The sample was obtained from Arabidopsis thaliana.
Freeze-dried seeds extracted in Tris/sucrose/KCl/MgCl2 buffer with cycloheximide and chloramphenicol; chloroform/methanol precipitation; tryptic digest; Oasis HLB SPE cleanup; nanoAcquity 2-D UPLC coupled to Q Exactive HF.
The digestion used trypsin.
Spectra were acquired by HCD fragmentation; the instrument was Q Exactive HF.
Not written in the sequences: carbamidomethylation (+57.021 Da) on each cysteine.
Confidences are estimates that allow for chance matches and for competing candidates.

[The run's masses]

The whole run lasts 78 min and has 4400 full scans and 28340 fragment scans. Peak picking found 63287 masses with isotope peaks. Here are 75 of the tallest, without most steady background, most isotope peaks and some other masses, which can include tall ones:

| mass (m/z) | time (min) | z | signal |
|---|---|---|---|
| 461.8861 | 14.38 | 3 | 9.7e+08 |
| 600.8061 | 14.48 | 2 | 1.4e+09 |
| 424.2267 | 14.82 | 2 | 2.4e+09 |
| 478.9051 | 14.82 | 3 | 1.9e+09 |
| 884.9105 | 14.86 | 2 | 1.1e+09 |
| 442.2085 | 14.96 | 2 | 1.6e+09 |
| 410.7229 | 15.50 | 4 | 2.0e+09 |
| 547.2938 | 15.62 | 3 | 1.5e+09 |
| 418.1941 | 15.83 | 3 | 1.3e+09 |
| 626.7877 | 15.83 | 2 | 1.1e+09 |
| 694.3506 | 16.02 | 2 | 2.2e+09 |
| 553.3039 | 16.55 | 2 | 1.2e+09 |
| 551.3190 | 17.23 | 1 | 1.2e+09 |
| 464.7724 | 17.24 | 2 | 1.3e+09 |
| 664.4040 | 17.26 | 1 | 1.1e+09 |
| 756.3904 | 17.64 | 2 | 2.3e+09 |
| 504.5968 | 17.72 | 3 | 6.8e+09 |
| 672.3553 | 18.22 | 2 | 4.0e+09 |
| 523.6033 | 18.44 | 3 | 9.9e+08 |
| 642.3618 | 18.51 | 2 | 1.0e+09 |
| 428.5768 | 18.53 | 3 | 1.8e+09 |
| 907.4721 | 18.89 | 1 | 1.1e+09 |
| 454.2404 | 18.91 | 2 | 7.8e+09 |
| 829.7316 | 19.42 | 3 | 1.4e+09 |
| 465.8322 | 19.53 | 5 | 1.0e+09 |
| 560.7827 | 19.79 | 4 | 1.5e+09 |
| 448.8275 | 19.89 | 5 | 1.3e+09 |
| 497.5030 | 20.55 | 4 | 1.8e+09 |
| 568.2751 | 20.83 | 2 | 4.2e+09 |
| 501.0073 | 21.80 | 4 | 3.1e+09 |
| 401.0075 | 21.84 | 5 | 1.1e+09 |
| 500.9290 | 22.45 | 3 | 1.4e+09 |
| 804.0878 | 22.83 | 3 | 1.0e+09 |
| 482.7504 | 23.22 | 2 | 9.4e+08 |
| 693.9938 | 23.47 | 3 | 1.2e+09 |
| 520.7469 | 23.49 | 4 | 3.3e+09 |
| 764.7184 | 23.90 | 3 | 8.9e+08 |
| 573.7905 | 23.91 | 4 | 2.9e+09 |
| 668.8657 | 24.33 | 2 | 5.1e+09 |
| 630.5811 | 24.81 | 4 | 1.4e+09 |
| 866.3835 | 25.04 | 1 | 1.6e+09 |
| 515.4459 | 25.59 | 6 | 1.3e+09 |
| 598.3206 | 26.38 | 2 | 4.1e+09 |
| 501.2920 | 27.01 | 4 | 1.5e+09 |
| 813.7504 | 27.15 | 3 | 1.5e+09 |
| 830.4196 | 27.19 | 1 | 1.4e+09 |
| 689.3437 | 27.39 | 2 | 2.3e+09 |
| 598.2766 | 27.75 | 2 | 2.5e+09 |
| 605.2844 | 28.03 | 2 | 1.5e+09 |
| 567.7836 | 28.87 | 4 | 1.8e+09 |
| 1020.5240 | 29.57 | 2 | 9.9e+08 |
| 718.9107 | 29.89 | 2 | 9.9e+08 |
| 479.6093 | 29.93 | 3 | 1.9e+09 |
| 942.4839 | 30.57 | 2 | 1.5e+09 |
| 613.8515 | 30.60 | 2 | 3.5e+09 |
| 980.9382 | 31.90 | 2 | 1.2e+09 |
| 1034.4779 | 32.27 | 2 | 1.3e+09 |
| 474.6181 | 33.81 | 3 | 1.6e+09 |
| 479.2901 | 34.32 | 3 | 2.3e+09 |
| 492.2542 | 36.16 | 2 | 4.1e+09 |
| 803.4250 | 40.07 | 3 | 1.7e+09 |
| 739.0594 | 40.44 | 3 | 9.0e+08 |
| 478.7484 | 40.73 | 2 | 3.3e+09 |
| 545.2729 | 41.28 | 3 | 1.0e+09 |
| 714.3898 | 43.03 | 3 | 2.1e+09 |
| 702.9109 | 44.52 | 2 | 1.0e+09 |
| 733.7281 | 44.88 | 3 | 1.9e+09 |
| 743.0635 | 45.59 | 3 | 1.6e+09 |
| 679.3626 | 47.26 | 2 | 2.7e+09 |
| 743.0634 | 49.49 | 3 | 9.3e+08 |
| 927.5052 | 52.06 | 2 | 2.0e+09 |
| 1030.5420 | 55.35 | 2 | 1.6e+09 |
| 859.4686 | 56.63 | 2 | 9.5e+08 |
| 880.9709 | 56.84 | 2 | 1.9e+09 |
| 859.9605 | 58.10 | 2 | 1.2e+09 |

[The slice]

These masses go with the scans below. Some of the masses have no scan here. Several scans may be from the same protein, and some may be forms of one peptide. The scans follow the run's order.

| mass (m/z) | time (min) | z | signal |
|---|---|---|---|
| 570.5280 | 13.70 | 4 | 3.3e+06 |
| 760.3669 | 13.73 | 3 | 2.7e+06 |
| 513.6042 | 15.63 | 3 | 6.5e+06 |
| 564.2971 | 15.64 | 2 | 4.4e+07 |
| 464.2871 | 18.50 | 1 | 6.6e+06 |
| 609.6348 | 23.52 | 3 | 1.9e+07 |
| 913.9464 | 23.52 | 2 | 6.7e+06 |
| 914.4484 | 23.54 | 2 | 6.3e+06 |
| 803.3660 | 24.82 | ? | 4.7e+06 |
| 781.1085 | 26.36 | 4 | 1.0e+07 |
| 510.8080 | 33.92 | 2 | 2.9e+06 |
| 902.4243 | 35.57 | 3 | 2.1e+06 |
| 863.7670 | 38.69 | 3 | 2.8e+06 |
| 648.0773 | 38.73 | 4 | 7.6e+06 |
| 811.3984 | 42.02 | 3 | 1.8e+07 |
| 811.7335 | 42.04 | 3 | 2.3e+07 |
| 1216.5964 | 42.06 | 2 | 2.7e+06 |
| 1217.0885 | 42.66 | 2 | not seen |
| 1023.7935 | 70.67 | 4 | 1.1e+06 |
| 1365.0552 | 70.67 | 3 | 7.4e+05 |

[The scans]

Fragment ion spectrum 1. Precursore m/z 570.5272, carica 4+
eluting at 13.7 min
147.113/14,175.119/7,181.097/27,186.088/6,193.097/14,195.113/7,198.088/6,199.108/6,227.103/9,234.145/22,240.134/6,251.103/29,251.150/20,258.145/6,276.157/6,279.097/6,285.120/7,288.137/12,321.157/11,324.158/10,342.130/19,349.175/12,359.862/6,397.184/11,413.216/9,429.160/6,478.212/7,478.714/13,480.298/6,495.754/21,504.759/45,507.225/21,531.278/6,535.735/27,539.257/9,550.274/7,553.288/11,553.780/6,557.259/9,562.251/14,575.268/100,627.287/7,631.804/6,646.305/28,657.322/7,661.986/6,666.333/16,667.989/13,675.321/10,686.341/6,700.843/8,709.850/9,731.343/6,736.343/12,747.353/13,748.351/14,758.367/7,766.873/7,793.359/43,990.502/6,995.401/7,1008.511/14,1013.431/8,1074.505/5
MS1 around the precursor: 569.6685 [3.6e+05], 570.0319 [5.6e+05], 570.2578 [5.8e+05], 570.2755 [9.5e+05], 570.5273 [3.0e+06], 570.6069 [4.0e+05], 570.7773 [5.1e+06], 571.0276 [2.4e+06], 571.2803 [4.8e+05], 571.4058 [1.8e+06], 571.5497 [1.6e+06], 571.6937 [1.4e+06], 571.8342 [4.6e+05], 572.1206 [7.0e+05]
Best match: LHKTPQSDTPPESNTAPEDSK
ID confidence: 99%
Protein: Temperature-induced lipocalin-1 (TIL, Q9FGT8)
Ion assignments: 147.113: y1, 181.097: internal-TP-H2O, 195.113: internal-PP, 199.108: internal-TP, 227.103: internal-PE, 234.145: y2, 251.150: b2, 288.137: y5++, 324.158: internal-PPE, 342.130: internal-PED, 349.175: y3, 429.160: internal-PEDS, 478.212: y4, 480.298: b4, 495.754: b9-H2O++, 504.759: b9++, 553.288: b10++, 557.259: y5-H2O, 575.268: y5, 627.287: y12-H2O++, 646.305: y6, 657.322: b12-H2O++, 666.333: b12++, 700.843: b13-H2O++, 709.850: b13++, 747.353: y7, 766.873: b14++, 990.502: b9-H2O, 1008.511: b9, 1074.505: y20-H2O++

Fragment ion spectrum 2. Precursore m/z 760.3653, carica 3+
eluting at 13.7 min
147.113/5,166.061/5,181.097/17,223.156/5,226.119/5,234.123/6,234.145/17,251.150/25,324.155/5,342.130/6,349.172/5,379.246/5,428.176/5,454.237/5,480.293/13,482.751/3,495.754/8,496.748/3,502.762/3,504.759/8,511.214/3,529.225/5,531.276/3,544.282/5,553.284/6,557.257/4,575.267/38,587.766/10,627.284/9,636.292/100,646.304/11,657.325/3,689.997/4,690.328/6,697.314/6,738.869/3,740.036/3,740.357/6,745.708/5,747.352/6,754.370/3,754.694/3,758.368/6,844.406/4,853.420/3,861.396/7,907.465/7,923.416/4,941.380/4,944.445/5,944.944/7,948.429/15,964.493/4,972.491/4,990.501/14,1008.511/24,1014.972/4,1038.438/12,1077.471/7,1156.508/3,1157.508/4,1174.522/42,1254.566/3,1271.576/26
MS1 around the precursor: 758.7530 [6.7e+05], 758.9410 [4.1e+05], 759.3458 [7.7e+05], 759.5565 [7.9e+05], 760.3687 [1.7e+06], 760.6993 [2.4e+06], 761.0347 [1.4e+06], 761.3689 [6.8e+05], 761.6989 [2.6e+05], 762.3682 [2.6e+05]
Same neutral mass as scan 1, at another charge and at about the same time. Shared peaks include scan 1's b9++, b10++, y1, y2, y3, y5, y6 and y7.
Best match: LHKTPQSDTPPESNTAPEDSK
ID confidence: 99%
Protein: Temperature-induced lipocalin-1 (TIL, Q9FGT8)
Ion assignments: 147.113: y1, 223.156: a2, 226.119: internal-PQ, 234.145: y2, 251.150: b2, 324.155: internal-PPE, 342.130: internal-PED, 349.172: y3, 379.246: b3, 428.176: internal-PQSD, 454.237: b8++, 480.293: b4, 495.754: b9-H2O++, 504.759: b9++, 529.225: internal-PQSDT, 544.282: b10-H2O++, 553.284: b10++, 557.257: y5-H2O, 575.267: y5, 587.766: y11++, 627.284: y12-H2O++, 636.292: y12++, 646.304: y6, 657.325: b12-H2O++, 747.352: y7, 754.694: p-NH3+++, 844.406: b16-NH3++, 861.396: y8, 907.465: b8, 948.429: y9, 990.501: b9-H2O, 1008.511: b9, 1014.972: y19++, 1077.471: y10, 1156.508: y11-H2O, 1157.508: y11-H2O isotope, 1174.522: y11, 1271.576: y12

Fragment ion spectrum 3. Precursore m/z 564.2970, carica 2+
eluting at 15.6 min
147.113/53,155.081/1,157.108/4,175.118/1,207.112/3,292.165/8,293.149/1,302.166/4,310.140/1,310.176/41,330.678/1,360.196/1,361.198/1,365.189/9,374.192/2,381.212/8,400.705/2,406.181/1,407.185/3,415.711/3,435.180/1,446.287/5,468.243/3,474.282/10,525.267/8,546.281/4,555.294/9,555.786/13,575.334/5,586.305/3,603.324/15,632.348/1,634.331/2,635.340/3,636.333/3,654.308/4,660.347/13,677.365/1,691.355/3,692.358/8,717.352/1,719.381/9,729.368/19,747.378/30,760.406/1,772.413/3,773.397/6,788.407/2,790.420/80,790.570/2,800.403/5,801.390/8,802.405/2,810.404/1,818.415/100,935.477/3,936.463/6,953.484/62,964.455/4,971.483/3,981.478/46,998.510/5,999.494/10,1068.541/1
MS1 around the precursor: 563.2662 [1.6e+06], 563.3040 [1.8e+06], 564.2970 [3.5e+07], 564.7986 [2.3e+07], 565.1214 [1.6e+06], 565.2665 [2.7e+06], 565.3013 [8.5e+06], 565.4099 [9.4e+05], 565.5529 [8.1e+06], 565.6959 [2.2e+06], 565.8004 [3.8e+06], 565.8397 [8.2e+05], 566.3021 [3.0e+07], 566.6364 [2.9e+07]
Best match: RGFIEGSAYK
ID confidence: 99%
Protein: Temperature-induced lipocalin-1 (TIL, Q9FGT8)
Ion assignments: 147.113: y1, 292.165: y2-H2O, 293.149: y2-NH3, 302.166: b5++, 310.176: y2, 330.678: b6++, 361.198: b3, 365.189: b7-H2O++, 374.192: b7++, 381.212: y3, 400.705: b8-H2O++, 446.287: a4, 468.243: y4, 474.282: b4, 525.267: y5, 555.294: p-H2O++, 555.786: p-NH3++, 603.324: b5, 632.348: a6, 654.308: y6, 660.347: b6, 719.381: a7, 729.368: b7-H2O, 747.378: b7, 790.420: a8, 800.403: b8-H2O, 801.390: b8-NH3, 818.415: b8, 953.484: a9, 964.455: b9-NH3, 971.483: y9, 981.478: b9

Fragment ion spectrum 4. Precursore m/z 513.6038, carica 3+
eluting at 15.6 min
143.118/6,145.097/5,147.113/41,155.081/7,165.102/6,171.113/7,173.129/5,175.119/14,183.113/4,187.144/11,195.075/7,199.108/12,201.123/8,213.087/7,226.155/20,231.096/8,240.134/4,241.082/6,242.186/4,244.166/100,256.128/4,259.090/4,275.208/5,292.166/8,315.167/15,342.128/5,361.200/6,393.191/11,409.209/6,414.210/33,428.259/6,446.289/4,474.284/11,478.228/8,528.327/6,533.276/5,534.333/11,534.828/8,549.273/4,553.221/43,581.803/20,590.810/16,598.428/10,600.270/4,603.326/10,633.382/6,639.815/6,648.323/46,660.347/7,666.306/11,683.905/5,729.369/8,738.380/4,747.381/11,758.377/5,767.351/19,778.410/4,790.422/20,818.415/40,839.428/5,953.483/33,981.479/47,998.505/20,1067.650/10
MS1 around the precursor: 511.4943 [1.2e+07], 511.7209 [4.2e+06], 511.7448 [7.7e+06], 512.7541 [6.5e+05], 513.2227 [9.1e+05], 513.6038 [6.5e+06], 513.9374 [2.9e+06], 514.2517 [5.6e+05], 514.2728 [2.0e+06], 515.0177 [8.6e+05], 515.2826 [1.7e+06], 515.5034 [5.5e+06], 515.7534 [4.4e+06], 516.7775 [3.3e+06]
Compared with scan 3, this peptide measures about 411.21 Da heavier. Shared peaks include scan 3's b3, b4, b5, b6, b7, b8, b9 and y1.
Best match: RGFIEGSAYKADPK
ID confidence: 99%
Protein: Temperature-induced lipocalin-1 (TIL, Q9FGT8)
Ion assignments: 147.113: y1, 213.087: internal-DP, 226.155: y2-H2O, 244.166: y2, 292.166: internal-YK, 315.167: internal-KAD, 361.200: b3, 446.289: a4, 474.284: b4, 478.228: internal-YKAD, 581.803: b11-H2O++, 590.810: b11++, 603.326: b5, 639.815: b12-NH3++, 648.323: b12++, 660.347: b6, 729.369: b7-H2O, 747.381: b7, 790.422: a8, 818.415: b8, 953.483: a9, 981.479: b9

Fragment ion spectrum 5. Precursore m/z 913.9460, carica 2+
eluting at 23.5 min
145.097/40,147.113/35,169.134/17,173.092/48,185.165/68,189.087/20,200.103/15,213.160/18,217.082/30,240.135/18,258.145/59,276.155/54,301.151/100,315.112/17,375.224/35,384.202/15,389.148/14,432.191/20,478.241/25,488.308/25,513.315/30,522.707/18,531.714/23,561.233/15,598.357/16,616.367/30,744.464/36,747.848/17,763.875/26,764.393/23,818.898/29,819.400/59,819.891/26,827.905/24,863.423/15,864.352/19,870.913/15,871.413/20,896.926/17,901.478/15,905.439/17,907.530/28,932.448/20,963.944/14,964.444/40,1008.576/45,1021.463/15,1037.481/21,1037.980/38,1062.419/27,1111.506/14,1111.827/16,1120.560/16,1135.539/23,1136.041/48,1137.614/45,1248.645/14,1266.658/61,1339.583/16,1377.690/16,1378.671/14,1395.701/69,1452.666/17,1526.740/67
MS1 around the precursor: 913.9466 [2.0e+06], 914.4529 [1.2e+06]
Best match: TAQMEEETYKQLVEK
ID confidence: 99%
Protein: Temperature-induced lipocalin-1 (TIL, Q9FGT8)
Ion assignments: 145.097: a2, 147.113: y1, 173.092: b2, 185.165: internal-LV-CO, 200.103: internal-AQ, 213.160: internal-LV, 258.145: y2-H2O, 276.155: y2, 301.151: b3, 375.224: y3, 389.148: internal-QME, 432.191: b4, 488.308: y4, 561.233: b5, 598.357: y5-H2O, 616.367: y5, 744.464: y6, 763.875: y12++, 818.898: y13-H2O++, 827.905: y13++, 863.423: y14++, 905.439: p-NH3++, 907.530: y7, 1008.576: y8, 1137.614: y9, 1248.645: y10-H2O, 1266.658: y10, 1339.583: b11, 1377.690: y11-H2O, 1378.671: y11-NH3, 1395.701: y11, 1452.666: b12, 1526.740: y12

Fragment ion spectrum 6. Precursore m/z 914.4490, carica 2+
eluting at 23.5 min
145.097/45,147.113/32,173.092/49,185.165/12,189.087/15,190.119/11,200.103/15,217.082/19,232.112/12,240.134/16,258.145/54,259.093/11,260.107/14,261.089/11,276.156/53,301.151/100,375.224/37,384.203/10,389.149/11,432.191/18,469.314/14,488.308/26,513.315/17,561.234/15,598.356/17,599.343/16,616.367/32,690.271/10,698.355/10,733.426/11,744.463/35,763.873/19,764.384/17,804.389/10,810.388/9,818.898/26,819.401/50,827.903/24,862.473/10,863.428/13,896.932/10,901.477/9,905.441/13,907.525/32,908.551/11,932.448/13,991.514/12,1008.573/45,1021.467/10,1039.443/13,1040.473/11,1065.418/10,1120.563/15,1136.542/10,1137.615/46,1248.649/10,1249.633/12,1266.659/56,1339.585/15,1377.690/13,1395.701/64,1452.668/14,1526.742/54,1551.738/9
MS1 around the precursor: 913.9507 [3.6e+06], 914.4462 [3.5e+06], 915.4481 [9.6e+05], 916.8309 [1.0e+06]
Best match: TAQMEEETYKQLVEK via the M+1 peak
ID confidence: 99%
Protein: Temperature-induced lipocalin-1 (TIL, Q9FGT8)
Ion assignments: 145.097: a2, 147.113: y1, 173.092: b2, 200.103: internal-AQ, 232.112: internal-QM-CO, 258.145: y2-H2O, 259.093: internal-EE, 260.107: internal-QM, 261.089: internal-ME, 276.156: y2, 301.151: b3, 375.224: y3, 389.149: internal-QME, 432.191: b4, 469.314: internal-KQLV, 488.308: y4, 561.234: b5, 598.356: y5-H2O, 599.343: y5-NH3, 616.367: y5, 690.271: b6, 698.355: y11++, 744.463: y6, 763.873: y12++, 818.898: y13-H2O++, 819.401: y13-H2O++ isotope, 827.903: y13++, 863.428: y14++, 905.441: p-NH3++, 907.525: y7, 1008.573: y8, 1065.418: b9-H2O, 1137.615: y9, 1248.649: y10-H2O, 1249.633: y10-NH3, 1266.659: y10, 1339.585: b11, 1377.690: y11-H2O, 1395.701: y11, 1452.668: b12, 1526.742: y12, 1551.738: b13

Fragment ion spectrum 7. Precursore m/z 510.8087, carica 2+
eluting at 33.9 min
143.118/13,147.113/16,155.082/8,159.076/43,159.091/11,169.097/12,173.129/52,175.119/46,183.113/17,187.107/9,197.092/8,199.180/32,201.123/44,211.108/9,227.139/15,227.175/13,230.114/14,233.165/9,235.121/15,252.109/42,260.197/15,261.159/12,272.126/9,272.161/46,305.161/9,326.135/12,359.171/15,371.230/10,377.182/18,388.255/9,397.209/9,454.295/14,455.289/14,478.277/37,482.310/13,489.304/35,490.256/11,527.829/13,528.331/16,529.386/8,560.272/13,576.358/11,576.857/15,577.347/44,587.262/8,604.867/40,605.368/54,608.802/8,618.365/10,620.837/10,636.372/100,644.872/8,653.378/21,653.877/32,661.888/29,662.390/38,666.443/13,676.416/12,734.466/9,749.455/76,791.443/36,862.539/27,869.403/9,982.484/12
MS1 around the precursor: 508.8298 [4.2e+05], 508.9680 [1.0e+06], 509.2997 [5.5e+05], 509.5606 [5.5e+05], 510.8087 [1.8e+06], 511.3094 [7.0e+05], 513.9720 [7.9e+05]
Best match: SALLFTQIK
ID confidence: 99%
Protein: GDSL esterase/lipase At5g14450 (At5g14450, Q9LY84)
Ion assignments: 147.113: y1, 159.076: b2, 260.197: y2, 272.161: b3, 359.171: internal-FTQ-H2O, 371.230: y3-NH3, 377.182: internal-FTQ, 388.255: y3, 489.304: y4, 618.365: y5-H2O, 636.372: y5, 749.455: y6, 862.539: y7

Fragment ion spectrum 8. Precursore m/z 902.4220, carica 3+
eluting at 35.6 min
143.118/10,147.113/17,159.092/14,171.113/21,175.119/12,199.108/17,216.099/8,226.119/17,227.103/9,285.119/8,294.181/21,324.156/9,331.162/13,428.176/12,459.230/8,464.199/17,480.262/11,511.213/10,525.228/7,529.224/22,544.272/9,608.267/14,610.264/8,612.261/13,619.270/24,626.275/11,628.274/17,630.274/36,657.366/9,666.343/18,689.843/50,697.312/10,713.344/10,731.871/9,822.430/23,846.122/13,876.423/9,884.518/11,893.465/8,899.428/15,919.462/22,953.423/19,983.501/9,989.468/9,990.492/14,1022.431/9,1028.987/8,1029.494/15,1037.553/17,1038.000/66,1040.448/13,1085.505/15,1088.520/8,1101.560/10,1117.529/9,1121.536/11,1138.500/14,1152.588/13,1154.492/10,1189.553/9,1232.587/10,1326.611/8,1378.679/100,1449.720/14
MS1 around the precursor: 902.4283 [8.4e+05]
Best match: TPQSDTPPESNTAPEDSKGVWWFK via the M+1 peak
ID confidence: 98%
Protein: Temperature-induced lipocalin-1 (TIL, Q9FGT8)
Ion assignments: 147.113: y1, 159.092: immonium W, 171.113: a2, 199.108: b2, 216.099: internal-QS, 226.119: internal-PQ, 227.103: internal-PE, 294.181: y2, 324.156: internal-PPE, 331.162: internal-DSK, 428.176: internal-PQSD, 480.262: y3, 511.213: b5-H2O, 525.228: internal-PPESN, 529.224: b5, 612.261: b6-H2O, 626.275: internal-PQSDTP, 630.274: b6, 666.343: y4, 689.843: y11++, 822.430: y6, 876.423: y15++, 953.423: b9, 989.468: y17++, 1022.431: b10-H2O, 1028.987: y18-H2O++, 1029.494: y18-NH3++, 1037.553: y8, 1038.000: y18++, 1040.448: b10, 1088.520: y19++, 1152.588: y9, 1154.492: b11, 1189.553: y21++, 1378.679: y11, 1449.720: y12

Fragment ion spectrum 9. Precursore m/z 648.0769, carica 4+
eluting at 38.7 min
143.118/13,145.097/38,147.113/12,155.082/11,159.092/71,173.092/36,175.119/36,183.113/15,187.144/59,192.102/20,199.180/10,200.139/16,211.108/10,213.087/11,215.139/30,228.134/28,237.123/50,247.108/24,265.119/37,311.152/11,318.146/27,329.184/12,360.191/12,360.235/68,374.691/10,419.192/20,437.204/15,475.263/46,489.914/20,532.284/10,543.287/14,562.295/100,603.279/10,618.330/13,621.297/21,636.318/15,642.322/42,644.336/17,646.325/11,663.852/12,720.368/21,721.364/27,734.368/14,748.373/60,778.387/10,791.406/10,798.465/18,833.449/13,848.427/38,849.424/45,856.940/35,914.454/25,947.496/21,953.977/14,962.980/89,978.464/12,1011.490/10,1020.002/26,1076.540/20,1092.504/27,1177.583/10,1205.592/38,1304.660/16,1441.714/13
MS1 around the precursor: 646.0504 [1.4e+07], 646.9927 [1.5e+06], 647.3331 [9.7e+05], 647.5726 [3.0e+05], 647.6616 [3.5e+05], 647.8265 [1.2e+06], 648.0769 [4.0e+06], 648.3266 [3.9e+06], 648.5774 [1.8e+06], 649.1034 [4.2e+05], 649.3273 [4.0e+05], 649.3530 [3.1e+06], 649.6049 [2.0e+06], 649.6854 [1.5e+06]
Best match: ATYTLNPDGTIHVLNETWSN(deam)GKR via the M+1 peak
ID confidence: 90%
Protein: Temperature-induced lipocalin-1 (TIL, Q9FGT8)
Ion assignments: 145.097: a2, 155.082: b2-H2O, 159.092: y4+++, 173.092: b2, 175.119: y1, 187.144: internal-TL-CO, 200.139: internal-LN-CO, 213.087: internal-PD, 215.139: internal-TL, 228.134: internal-LN, 237.123: internal-TY-CO, 247.108: internal-TY-H2O, 265.119: internal-TY, 318.146: b3-H2O, 329.184: internal-TLN, 360.235: y3, 374.691: y6++, 419.192: b4-H2O, 437.204: b4, 475.263: y4, 562.295: y5, 621.297: internal-PDGTIH, 642.322: y17+++, 646.325: b6-H2O, 721.364: y12++, 748.373: y6, 848.427: y15-NH3++, 849.424: y7, 856.940: y15++, 914.454: y16++, 953.977: y17-H2O++, 962.980: y17++, 978.464: y8, 1011.490: y18-NH3++, 1020.002: y18++, 1076.540: y19++, 1092.504: y9, 1205.592: y10, 1304.660: y11, 1441.714: y12

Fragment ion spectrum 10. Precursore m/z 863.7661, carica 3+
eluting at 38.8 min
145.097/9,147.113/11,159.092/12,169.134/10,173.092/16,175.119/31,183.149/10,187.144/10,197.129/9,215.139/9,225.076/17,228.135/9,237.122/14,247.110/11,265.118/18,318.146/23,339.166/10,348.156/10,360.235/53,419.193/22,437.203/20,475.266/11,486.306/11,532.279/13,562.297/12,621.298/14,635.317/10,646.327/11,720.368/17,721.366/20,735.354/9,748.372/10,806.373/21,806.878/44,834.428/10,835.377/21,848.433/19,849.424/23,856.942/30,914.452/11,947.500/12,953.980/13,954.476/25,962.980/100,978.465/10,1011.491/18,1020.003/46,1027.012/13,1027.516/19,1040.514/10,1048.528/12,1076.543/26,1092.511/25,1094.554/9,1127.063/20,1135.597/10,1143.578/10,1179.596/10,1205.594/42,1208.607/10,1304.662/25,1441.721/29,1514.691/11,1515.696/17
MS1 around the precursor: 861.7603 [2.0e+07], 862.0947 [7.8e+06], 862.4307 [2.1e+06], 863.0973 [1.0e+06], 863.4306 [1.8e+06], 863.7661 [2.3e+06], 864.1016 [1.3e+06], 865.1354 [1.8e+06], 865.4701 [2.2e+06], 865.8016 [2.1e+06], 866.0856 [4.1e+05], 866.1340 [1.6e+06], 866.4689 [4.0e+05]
Best match: ATYTLNPDGTIHVLNETWSN(deam)GKR via the M+1 peak
ID confidence: 90%
Protein: Temperature-induced lipocalin-1 (TIL, Q9FGT8)
Ion assignments: 145.097: a2, 159.092: immonium W, 173.092: b2, 175.119: y1, 187.144: internal-TL-CO, 197.129: internal-TL-H2O, 215.139: internal-TL, 228.135: internal-LN, 237.122: internal-TY-CO, 247.110: internal-TY-H2O, 265.118: internal-TY, 318.146: b3-H2O, 360.235: y3, 419.193: b4-H2O, 437.203: b4, 475.266: y4, 532.279: b5-H2O, 562.297: y5, 621.298: internal-PDGTIH, 646.327: b6-H2O, 721.366: y12++, 748.372: y6, 848.433: y15-NH3++, 849.424: y7, 856.942: y15++, 914.452: y16++, 953.980: y17-H2O++, 954.476: y17-NH3++, 962.980: y17++, 978.465: y8, 1011.491: y18-NH3++, 1020.003: y18++, 1076.543: y19++, 1092.511: y9, 1127.063: y20++, 1205.594: y10, 1208.607: y21++, 1304.662: y11, 1441.721: y12

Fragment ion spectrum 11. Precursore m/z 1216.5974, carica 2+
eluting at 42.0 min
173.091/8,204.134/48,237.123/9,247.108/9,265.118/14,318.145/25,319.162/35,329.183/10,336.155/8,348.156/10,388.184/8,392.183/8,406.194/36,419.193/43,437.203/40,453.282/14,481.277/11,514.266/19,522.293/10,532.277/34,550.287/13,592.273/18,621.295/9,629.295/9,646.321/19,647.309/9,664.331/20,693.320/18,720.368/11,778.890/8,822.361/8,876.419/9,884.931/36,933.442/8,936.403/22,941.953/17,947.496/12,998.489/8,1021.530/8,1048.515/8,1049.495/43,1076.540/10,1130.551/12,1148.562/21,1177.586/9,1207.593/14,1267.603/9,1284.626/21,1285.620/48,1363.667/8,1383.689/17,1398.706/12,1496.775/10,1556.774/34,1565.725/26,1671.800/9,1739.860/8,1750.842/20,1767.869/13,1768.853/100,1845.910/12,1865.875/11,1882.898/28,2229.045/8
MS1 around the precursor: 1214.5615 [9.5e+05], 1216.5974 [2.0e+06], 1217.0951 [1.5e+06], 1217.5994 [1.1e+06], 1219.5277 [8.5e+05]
Best match: ATYTLNPDGTIHVLNETWSN(deam)GK
ID confidence: 99%
Protein: Temperature-induced lipocalin-1 (TIL, Q9FGT8)
Ion assignments: 173.091: b2, 204.134: y2, 237.123: internal-TY-CO, 247.108: internal-TY-H2O, 265.118: internal-TY, 318.145: b3-H2O, 319.162: y3, 329.183: internal-TLN, 336.155: b3, 388.184: y4-H2O, 406.194: y4, 419.193: b4-H2O, 437.203: b4, 522.293: a5, 532.277: b5-H2O, 550.287: b5, 592.273: y5, 646.321: b6-H2O, 647.309: b6-NH3, 664.331: b6, 693.320: y6, 778.890: y14++, 822.361: y7, 876.419: b8, 884.931: y16++, 936.403: y8, 941.953: y17++, 998.489: y18++, 1048.515: b19-H2O++, 1049.495: y9, 1130.551: y20++, 1148.562: y10, 1207.593: p-H2O++, 1267.603: b12-NH3, 1284.626: b12, 1285.620: y11, 1383.689: b13, 1398.706: y12, 1496.775: b14, 1556.774: y14, 1671.800: y15, 1739.860: b16, 1750.842: y16-H2O, 1768.853: y16, 1865.875: y17-NH3, 1882.898: y17, 2229.045: b20

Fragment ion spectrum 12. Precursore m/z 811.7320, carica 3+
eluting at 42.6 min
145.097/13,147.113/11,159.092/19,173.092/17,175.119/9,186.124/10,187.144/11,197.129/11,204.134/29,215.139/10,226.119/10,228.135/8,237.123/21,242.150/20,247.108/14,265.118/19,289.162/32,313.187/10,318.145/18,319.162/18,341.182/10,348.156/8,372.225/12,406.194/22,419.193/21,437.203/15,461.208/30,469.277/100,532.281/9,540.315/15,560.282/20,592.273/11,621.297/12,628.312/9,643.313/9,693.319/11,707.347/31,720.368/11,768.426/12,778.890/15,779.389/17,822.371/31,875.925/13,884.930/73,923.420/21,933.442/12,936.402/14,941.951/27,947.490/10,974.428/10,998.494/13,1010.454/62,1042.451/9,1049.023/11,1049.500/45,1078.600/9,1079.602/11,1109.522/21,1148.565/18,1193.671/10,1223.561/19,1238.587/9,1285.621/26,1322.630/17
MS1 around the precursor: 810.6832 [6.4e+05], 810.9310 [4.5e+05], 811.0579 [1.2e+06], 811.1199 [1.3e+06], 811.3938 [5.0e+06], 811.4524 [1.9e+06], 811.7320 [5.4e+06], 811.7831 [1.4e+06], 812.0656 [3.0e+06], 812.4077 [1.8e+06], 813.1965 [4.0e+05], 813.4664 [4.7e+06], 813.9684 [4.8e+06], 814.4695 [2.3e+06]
Best match: ATYTLNPDGTIHVLNETWSN(deam)GK via the M+1 peak
ID confidence: 90%
Protein: Temperature-induced lipocalin-1 (TIL, Q9FGT8)
Ion assignments: 145.097: a2, 147.113: y1, 159.092: immonium W, 173.092: b2, 186.124: y2-H2O, 187.144: internal-TL-CO, 197.129: internal-TL-H2O, 204.134: y2, 215.139: internal-TL, 228.135: internal-LN, 237.123: internal-TY-CO, 247.108: internal-TY-H2O, 265.118: internal-TY, 318.145: b3-H2O, 319.162: y3, 406.194: y4, 419.193: b4-H2O, 437.203: b4, 532.281: b5-H2O, 592.273: y5, 621.297: internal-PDGTIH, 643.313: y11++, 693.319: y6, 778.890: y14++, 779.389: y14++ isotope, 822.371: y7, 875.925: y16-H2O++, 884.930: y16++, 936.402: y8, 941.951: y17++, 998.494: y18++, 1049.023: y19++, 1049.500: y9, 1148.565: y10, 1285.621: y11

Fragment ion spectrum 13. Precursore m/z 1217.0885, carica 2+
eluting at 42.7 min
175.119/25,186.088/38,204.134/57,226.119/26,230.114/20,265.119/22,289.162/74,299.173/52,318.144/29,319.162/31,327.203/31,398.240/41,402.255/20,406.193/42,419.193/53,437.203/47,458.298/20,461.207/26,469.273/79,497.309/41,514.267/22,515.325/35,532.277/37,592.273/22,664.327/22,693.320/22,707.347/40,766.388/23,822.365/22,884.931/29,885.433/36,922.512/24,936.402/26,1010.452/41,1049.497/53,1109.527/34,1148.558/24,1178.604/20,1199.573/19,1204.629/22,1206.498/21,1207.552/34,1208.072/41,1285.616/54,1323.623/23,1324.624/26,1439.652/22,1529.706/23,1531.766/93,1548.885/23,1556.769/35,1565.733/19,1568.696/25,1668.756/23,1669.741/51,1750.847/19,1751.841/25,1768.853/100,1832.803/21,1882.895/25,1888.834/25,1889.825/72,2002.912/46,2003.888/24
Best match: ATYTLNPDGTIHVLNETWSN(deam)GK via the M+1 peak
ID confidence: 90%
Protein: Temperature-induced lipocalin-1 (TIL, Q9FGT8)
Ion assignments: 204.134: y2, 318.144: b3-H2O, 319.162: y3, 327.203: internal-VLN, 406.193: y4, 419.193: b4-H2O, 437.203: b4, 532.277: b5-H2O, 592.273: y5, 664.327: b6, 693.320: y6, 822.365: y7, 884.931: y16++, 885.433: y16++ isotope, 936.402: y8, 1049.497: y9, 1148.558: y10, 1208.072: p-NH3++, 1285.616: y11, 1556.769: y14, 1750.847: y16-H2O, 1751.841: y16-H2O isotope, 1768.853: y16, 1882.895: y17

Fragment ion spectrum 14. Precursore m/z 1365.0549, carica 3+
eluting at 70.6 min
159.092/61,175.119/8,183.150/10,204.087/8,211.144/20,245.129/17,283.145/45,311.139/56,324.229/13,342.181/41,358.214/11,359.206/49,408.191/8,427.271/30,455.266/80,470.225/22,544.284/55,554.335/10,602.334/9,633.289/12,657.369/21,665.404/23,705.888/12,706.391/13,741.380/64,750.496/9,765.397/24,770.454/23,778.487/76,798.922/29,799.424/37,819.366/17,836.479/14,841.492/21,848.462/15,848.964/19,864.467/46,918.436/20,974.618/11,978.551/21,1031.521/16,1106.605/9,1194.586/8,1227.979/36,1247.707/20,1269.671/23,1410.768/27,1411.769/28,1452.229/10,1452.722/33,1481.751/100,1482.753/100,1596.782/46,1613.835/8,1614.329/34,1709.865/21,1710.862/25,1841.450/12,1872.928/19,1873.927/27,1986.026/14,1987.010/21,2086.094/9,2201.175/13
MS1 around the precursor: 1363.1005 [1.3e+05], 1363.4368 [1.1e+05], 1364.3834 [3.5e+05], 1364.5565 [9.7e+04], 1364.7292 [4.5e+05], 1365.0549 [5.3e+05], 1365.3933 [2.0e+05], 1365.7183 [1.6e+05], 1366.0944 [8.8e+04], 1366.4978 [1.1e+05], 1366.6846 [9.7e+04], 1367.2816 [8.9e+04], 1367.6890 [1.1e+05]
Best match: FYVPPFLPIIPVTGDYWVLYIDPDYQHALIGQPSR via the M+3 peak
ID confidence: 99%
Protein: Temperature-induced lipocalin-1 (TIL, Q9FGT8)
Ion assignments: 159.092: immonium W, 175.119: y1, 183.150: internal-LP-CO, 211.144: internal-LP, 245.129: internal-PF, 283.145: a2, 311.139: b2, 324.229: internal-LPI, 342.181: y3-NH3, 358.214: internal-PFL, 359.206: y3, 455.266: internal-PPFL, 470.225: internal-PVTGD, 544.284: y5, 633.289: internal-PVTGDY, 657.369: y6, 665.404: internal-PPFLPI, 741.380: y13++, 770.454: y7, 841.492: y8, 864.467: b7, 978.551: y9, 1106.605: y10, 1269.671: y11, 1452.229: y25++, 1452.722: y25++ isotope, 1481.751: y13, 1482.753: y13 isotope, 1596.782: y14, 1613.835: y28++, 1614.329: y28++ isotope, 1709.865: y15, 1710.862: y15 isotope, 1872.928: y16, 1873.927: y16 isotope, 1986.026: y17

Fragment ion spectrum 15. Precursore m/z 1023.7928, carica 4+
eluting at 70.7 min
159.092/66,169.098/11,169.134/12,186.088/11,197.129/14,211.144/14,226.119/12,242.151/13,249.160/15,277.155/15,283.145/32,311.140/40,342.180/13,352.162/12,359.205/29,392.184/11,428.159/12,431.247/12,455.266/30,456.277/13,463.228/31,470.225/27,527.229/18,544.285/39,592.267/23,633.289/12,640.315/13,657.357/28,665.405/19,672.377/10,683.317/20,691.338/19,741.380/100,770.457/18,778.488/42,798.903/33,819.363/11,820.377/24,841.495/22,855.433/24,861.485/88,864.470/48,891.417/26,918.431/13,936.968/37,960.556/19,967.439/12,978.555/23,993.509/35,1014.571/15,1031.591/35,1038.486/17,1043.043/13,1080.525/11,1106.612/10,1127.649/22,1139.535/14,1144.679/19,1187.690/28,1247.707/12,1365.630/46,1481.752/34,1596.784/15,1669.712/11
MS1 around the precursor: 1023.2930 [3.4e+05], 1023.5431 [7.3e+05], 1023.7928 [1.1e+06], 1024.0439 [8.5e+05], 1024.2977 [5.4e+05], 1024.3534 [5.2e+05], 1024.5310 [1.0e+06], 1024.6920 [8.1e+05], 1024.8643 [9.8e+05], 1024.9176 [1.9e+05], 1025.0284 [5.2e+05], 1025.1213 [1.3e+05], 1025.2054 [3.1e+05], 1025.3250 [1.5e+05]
Best match: FYVPPFLPIIPVTGDYWVLYIDPDYQHALIGQPSR via the M+2 peak
ID confidence: 90%
Protein: Temperature-induced lipocalin-1 (TIL, Q9FGT8)
Ion assignments: 159.092: immonium W, 169.134: internal-VP-CO, 186.088: internal-GQ, 197.129: internal-VP, 211.144: internal-LP, 226.119: internal-QP, 249.160: internal-LY-CO, 277.155: internal-LY, 283.145: a2, 311.140: b2, 342.180: y3-NH3, 359.205: y3, 392.184: internal-YID, 455.266: internal-PPFL, 470.225: internal-PVTGD, 544.285: y5, 633.289: internal-PVTGDY, 665.405: internal-PPFLPI, 741.380: y13++, 770.457: y7, 798.903: y14++, 841.495: y8, 855.433: y15++, 864.470: b7, 936.968: y16++, 978.555: y9, 993.509: y17++, 1043.043: y18++, 1106.612: y10, 1187.690: b10, 1481.752: y13, 1596.784: y14

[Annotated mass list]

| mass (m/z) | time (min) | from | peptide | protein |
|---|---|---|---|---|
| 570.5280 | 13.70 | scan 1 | LHKTPQSDTPPESNTAPEDSK | TIL |
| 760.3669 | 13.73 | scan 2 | LHKTPQSDTPPESNTAPEDSK | TIL |
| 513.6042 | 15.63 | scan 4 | RGFIEGSAYKADPK | TIL |
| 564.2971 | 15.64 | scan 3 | RGFIEGSAYK | TIL |
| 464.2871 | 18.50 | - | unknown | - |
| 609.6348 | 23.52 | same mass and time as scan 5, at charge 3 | TAQMEEETYKQLVEK | TIL |
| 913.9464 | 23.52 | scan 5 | TAQMEEETYKQLVEK | TIL |
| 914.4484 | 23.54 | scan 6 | TAQMEEETYKQLVEK via the M+1 peak | TIL |
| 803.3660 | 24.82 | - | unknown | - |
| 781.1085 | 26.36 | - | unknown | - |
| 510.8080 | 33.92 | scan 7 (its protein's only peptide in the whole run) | SALLFTQIK | At5g14450 (rests on one peptide) |
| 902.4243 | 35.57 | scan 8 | TPQSDTPPESNTAPEDSKGVWWFK via the M+1 peak | TIL |
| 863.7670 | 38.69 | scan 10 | ATYTLNPDGTIHVLNETWSN(deam)GKR via the M+1 peak | TIL |
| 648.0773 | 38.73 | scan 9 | ATYTLNPDGTIHVLNETWSN(deam)GKR via the M+1 peak | TIL |
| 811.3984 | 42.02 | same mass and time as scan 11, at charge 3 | ATYTLNPDGTIHVLNETWSN(deam)GK | TIL |
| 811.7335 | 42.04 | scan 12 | ATYTLNPDGTIHVLNETWSN(deam)GK via the M+1 peak | TIL |
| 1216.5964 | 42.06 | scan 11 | ATYTLNPDGTIHVLNETWSN(deam)GK | TIL |
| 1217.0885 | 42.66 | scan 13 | ATYTLNPDGTIHVLNETWSN(deam)GK via the M+1 peak | TIL |
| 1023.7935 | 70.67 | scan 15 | FYVPPFLPIIPVTGDYWVLYIDPDYQHALIGQPSR via the M+2 peak | TIL |
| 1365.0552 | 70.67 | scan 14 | FYVPPFLPIIPVTGDYWVLYIDPDYQHALIGQPSR via the M+3 peak | TIL |

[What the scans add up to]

- Scans 1, 2, 3, 4, 5, 6, 8, 9, 10, 11, 12, 13, 14 and 15: 8 peptides of Temperature-induced lipocalin-1 (TIL, Q9FGT8). These scans cover residues 42-77, 87-121, 130-144 and 155-181 of its 186 residues.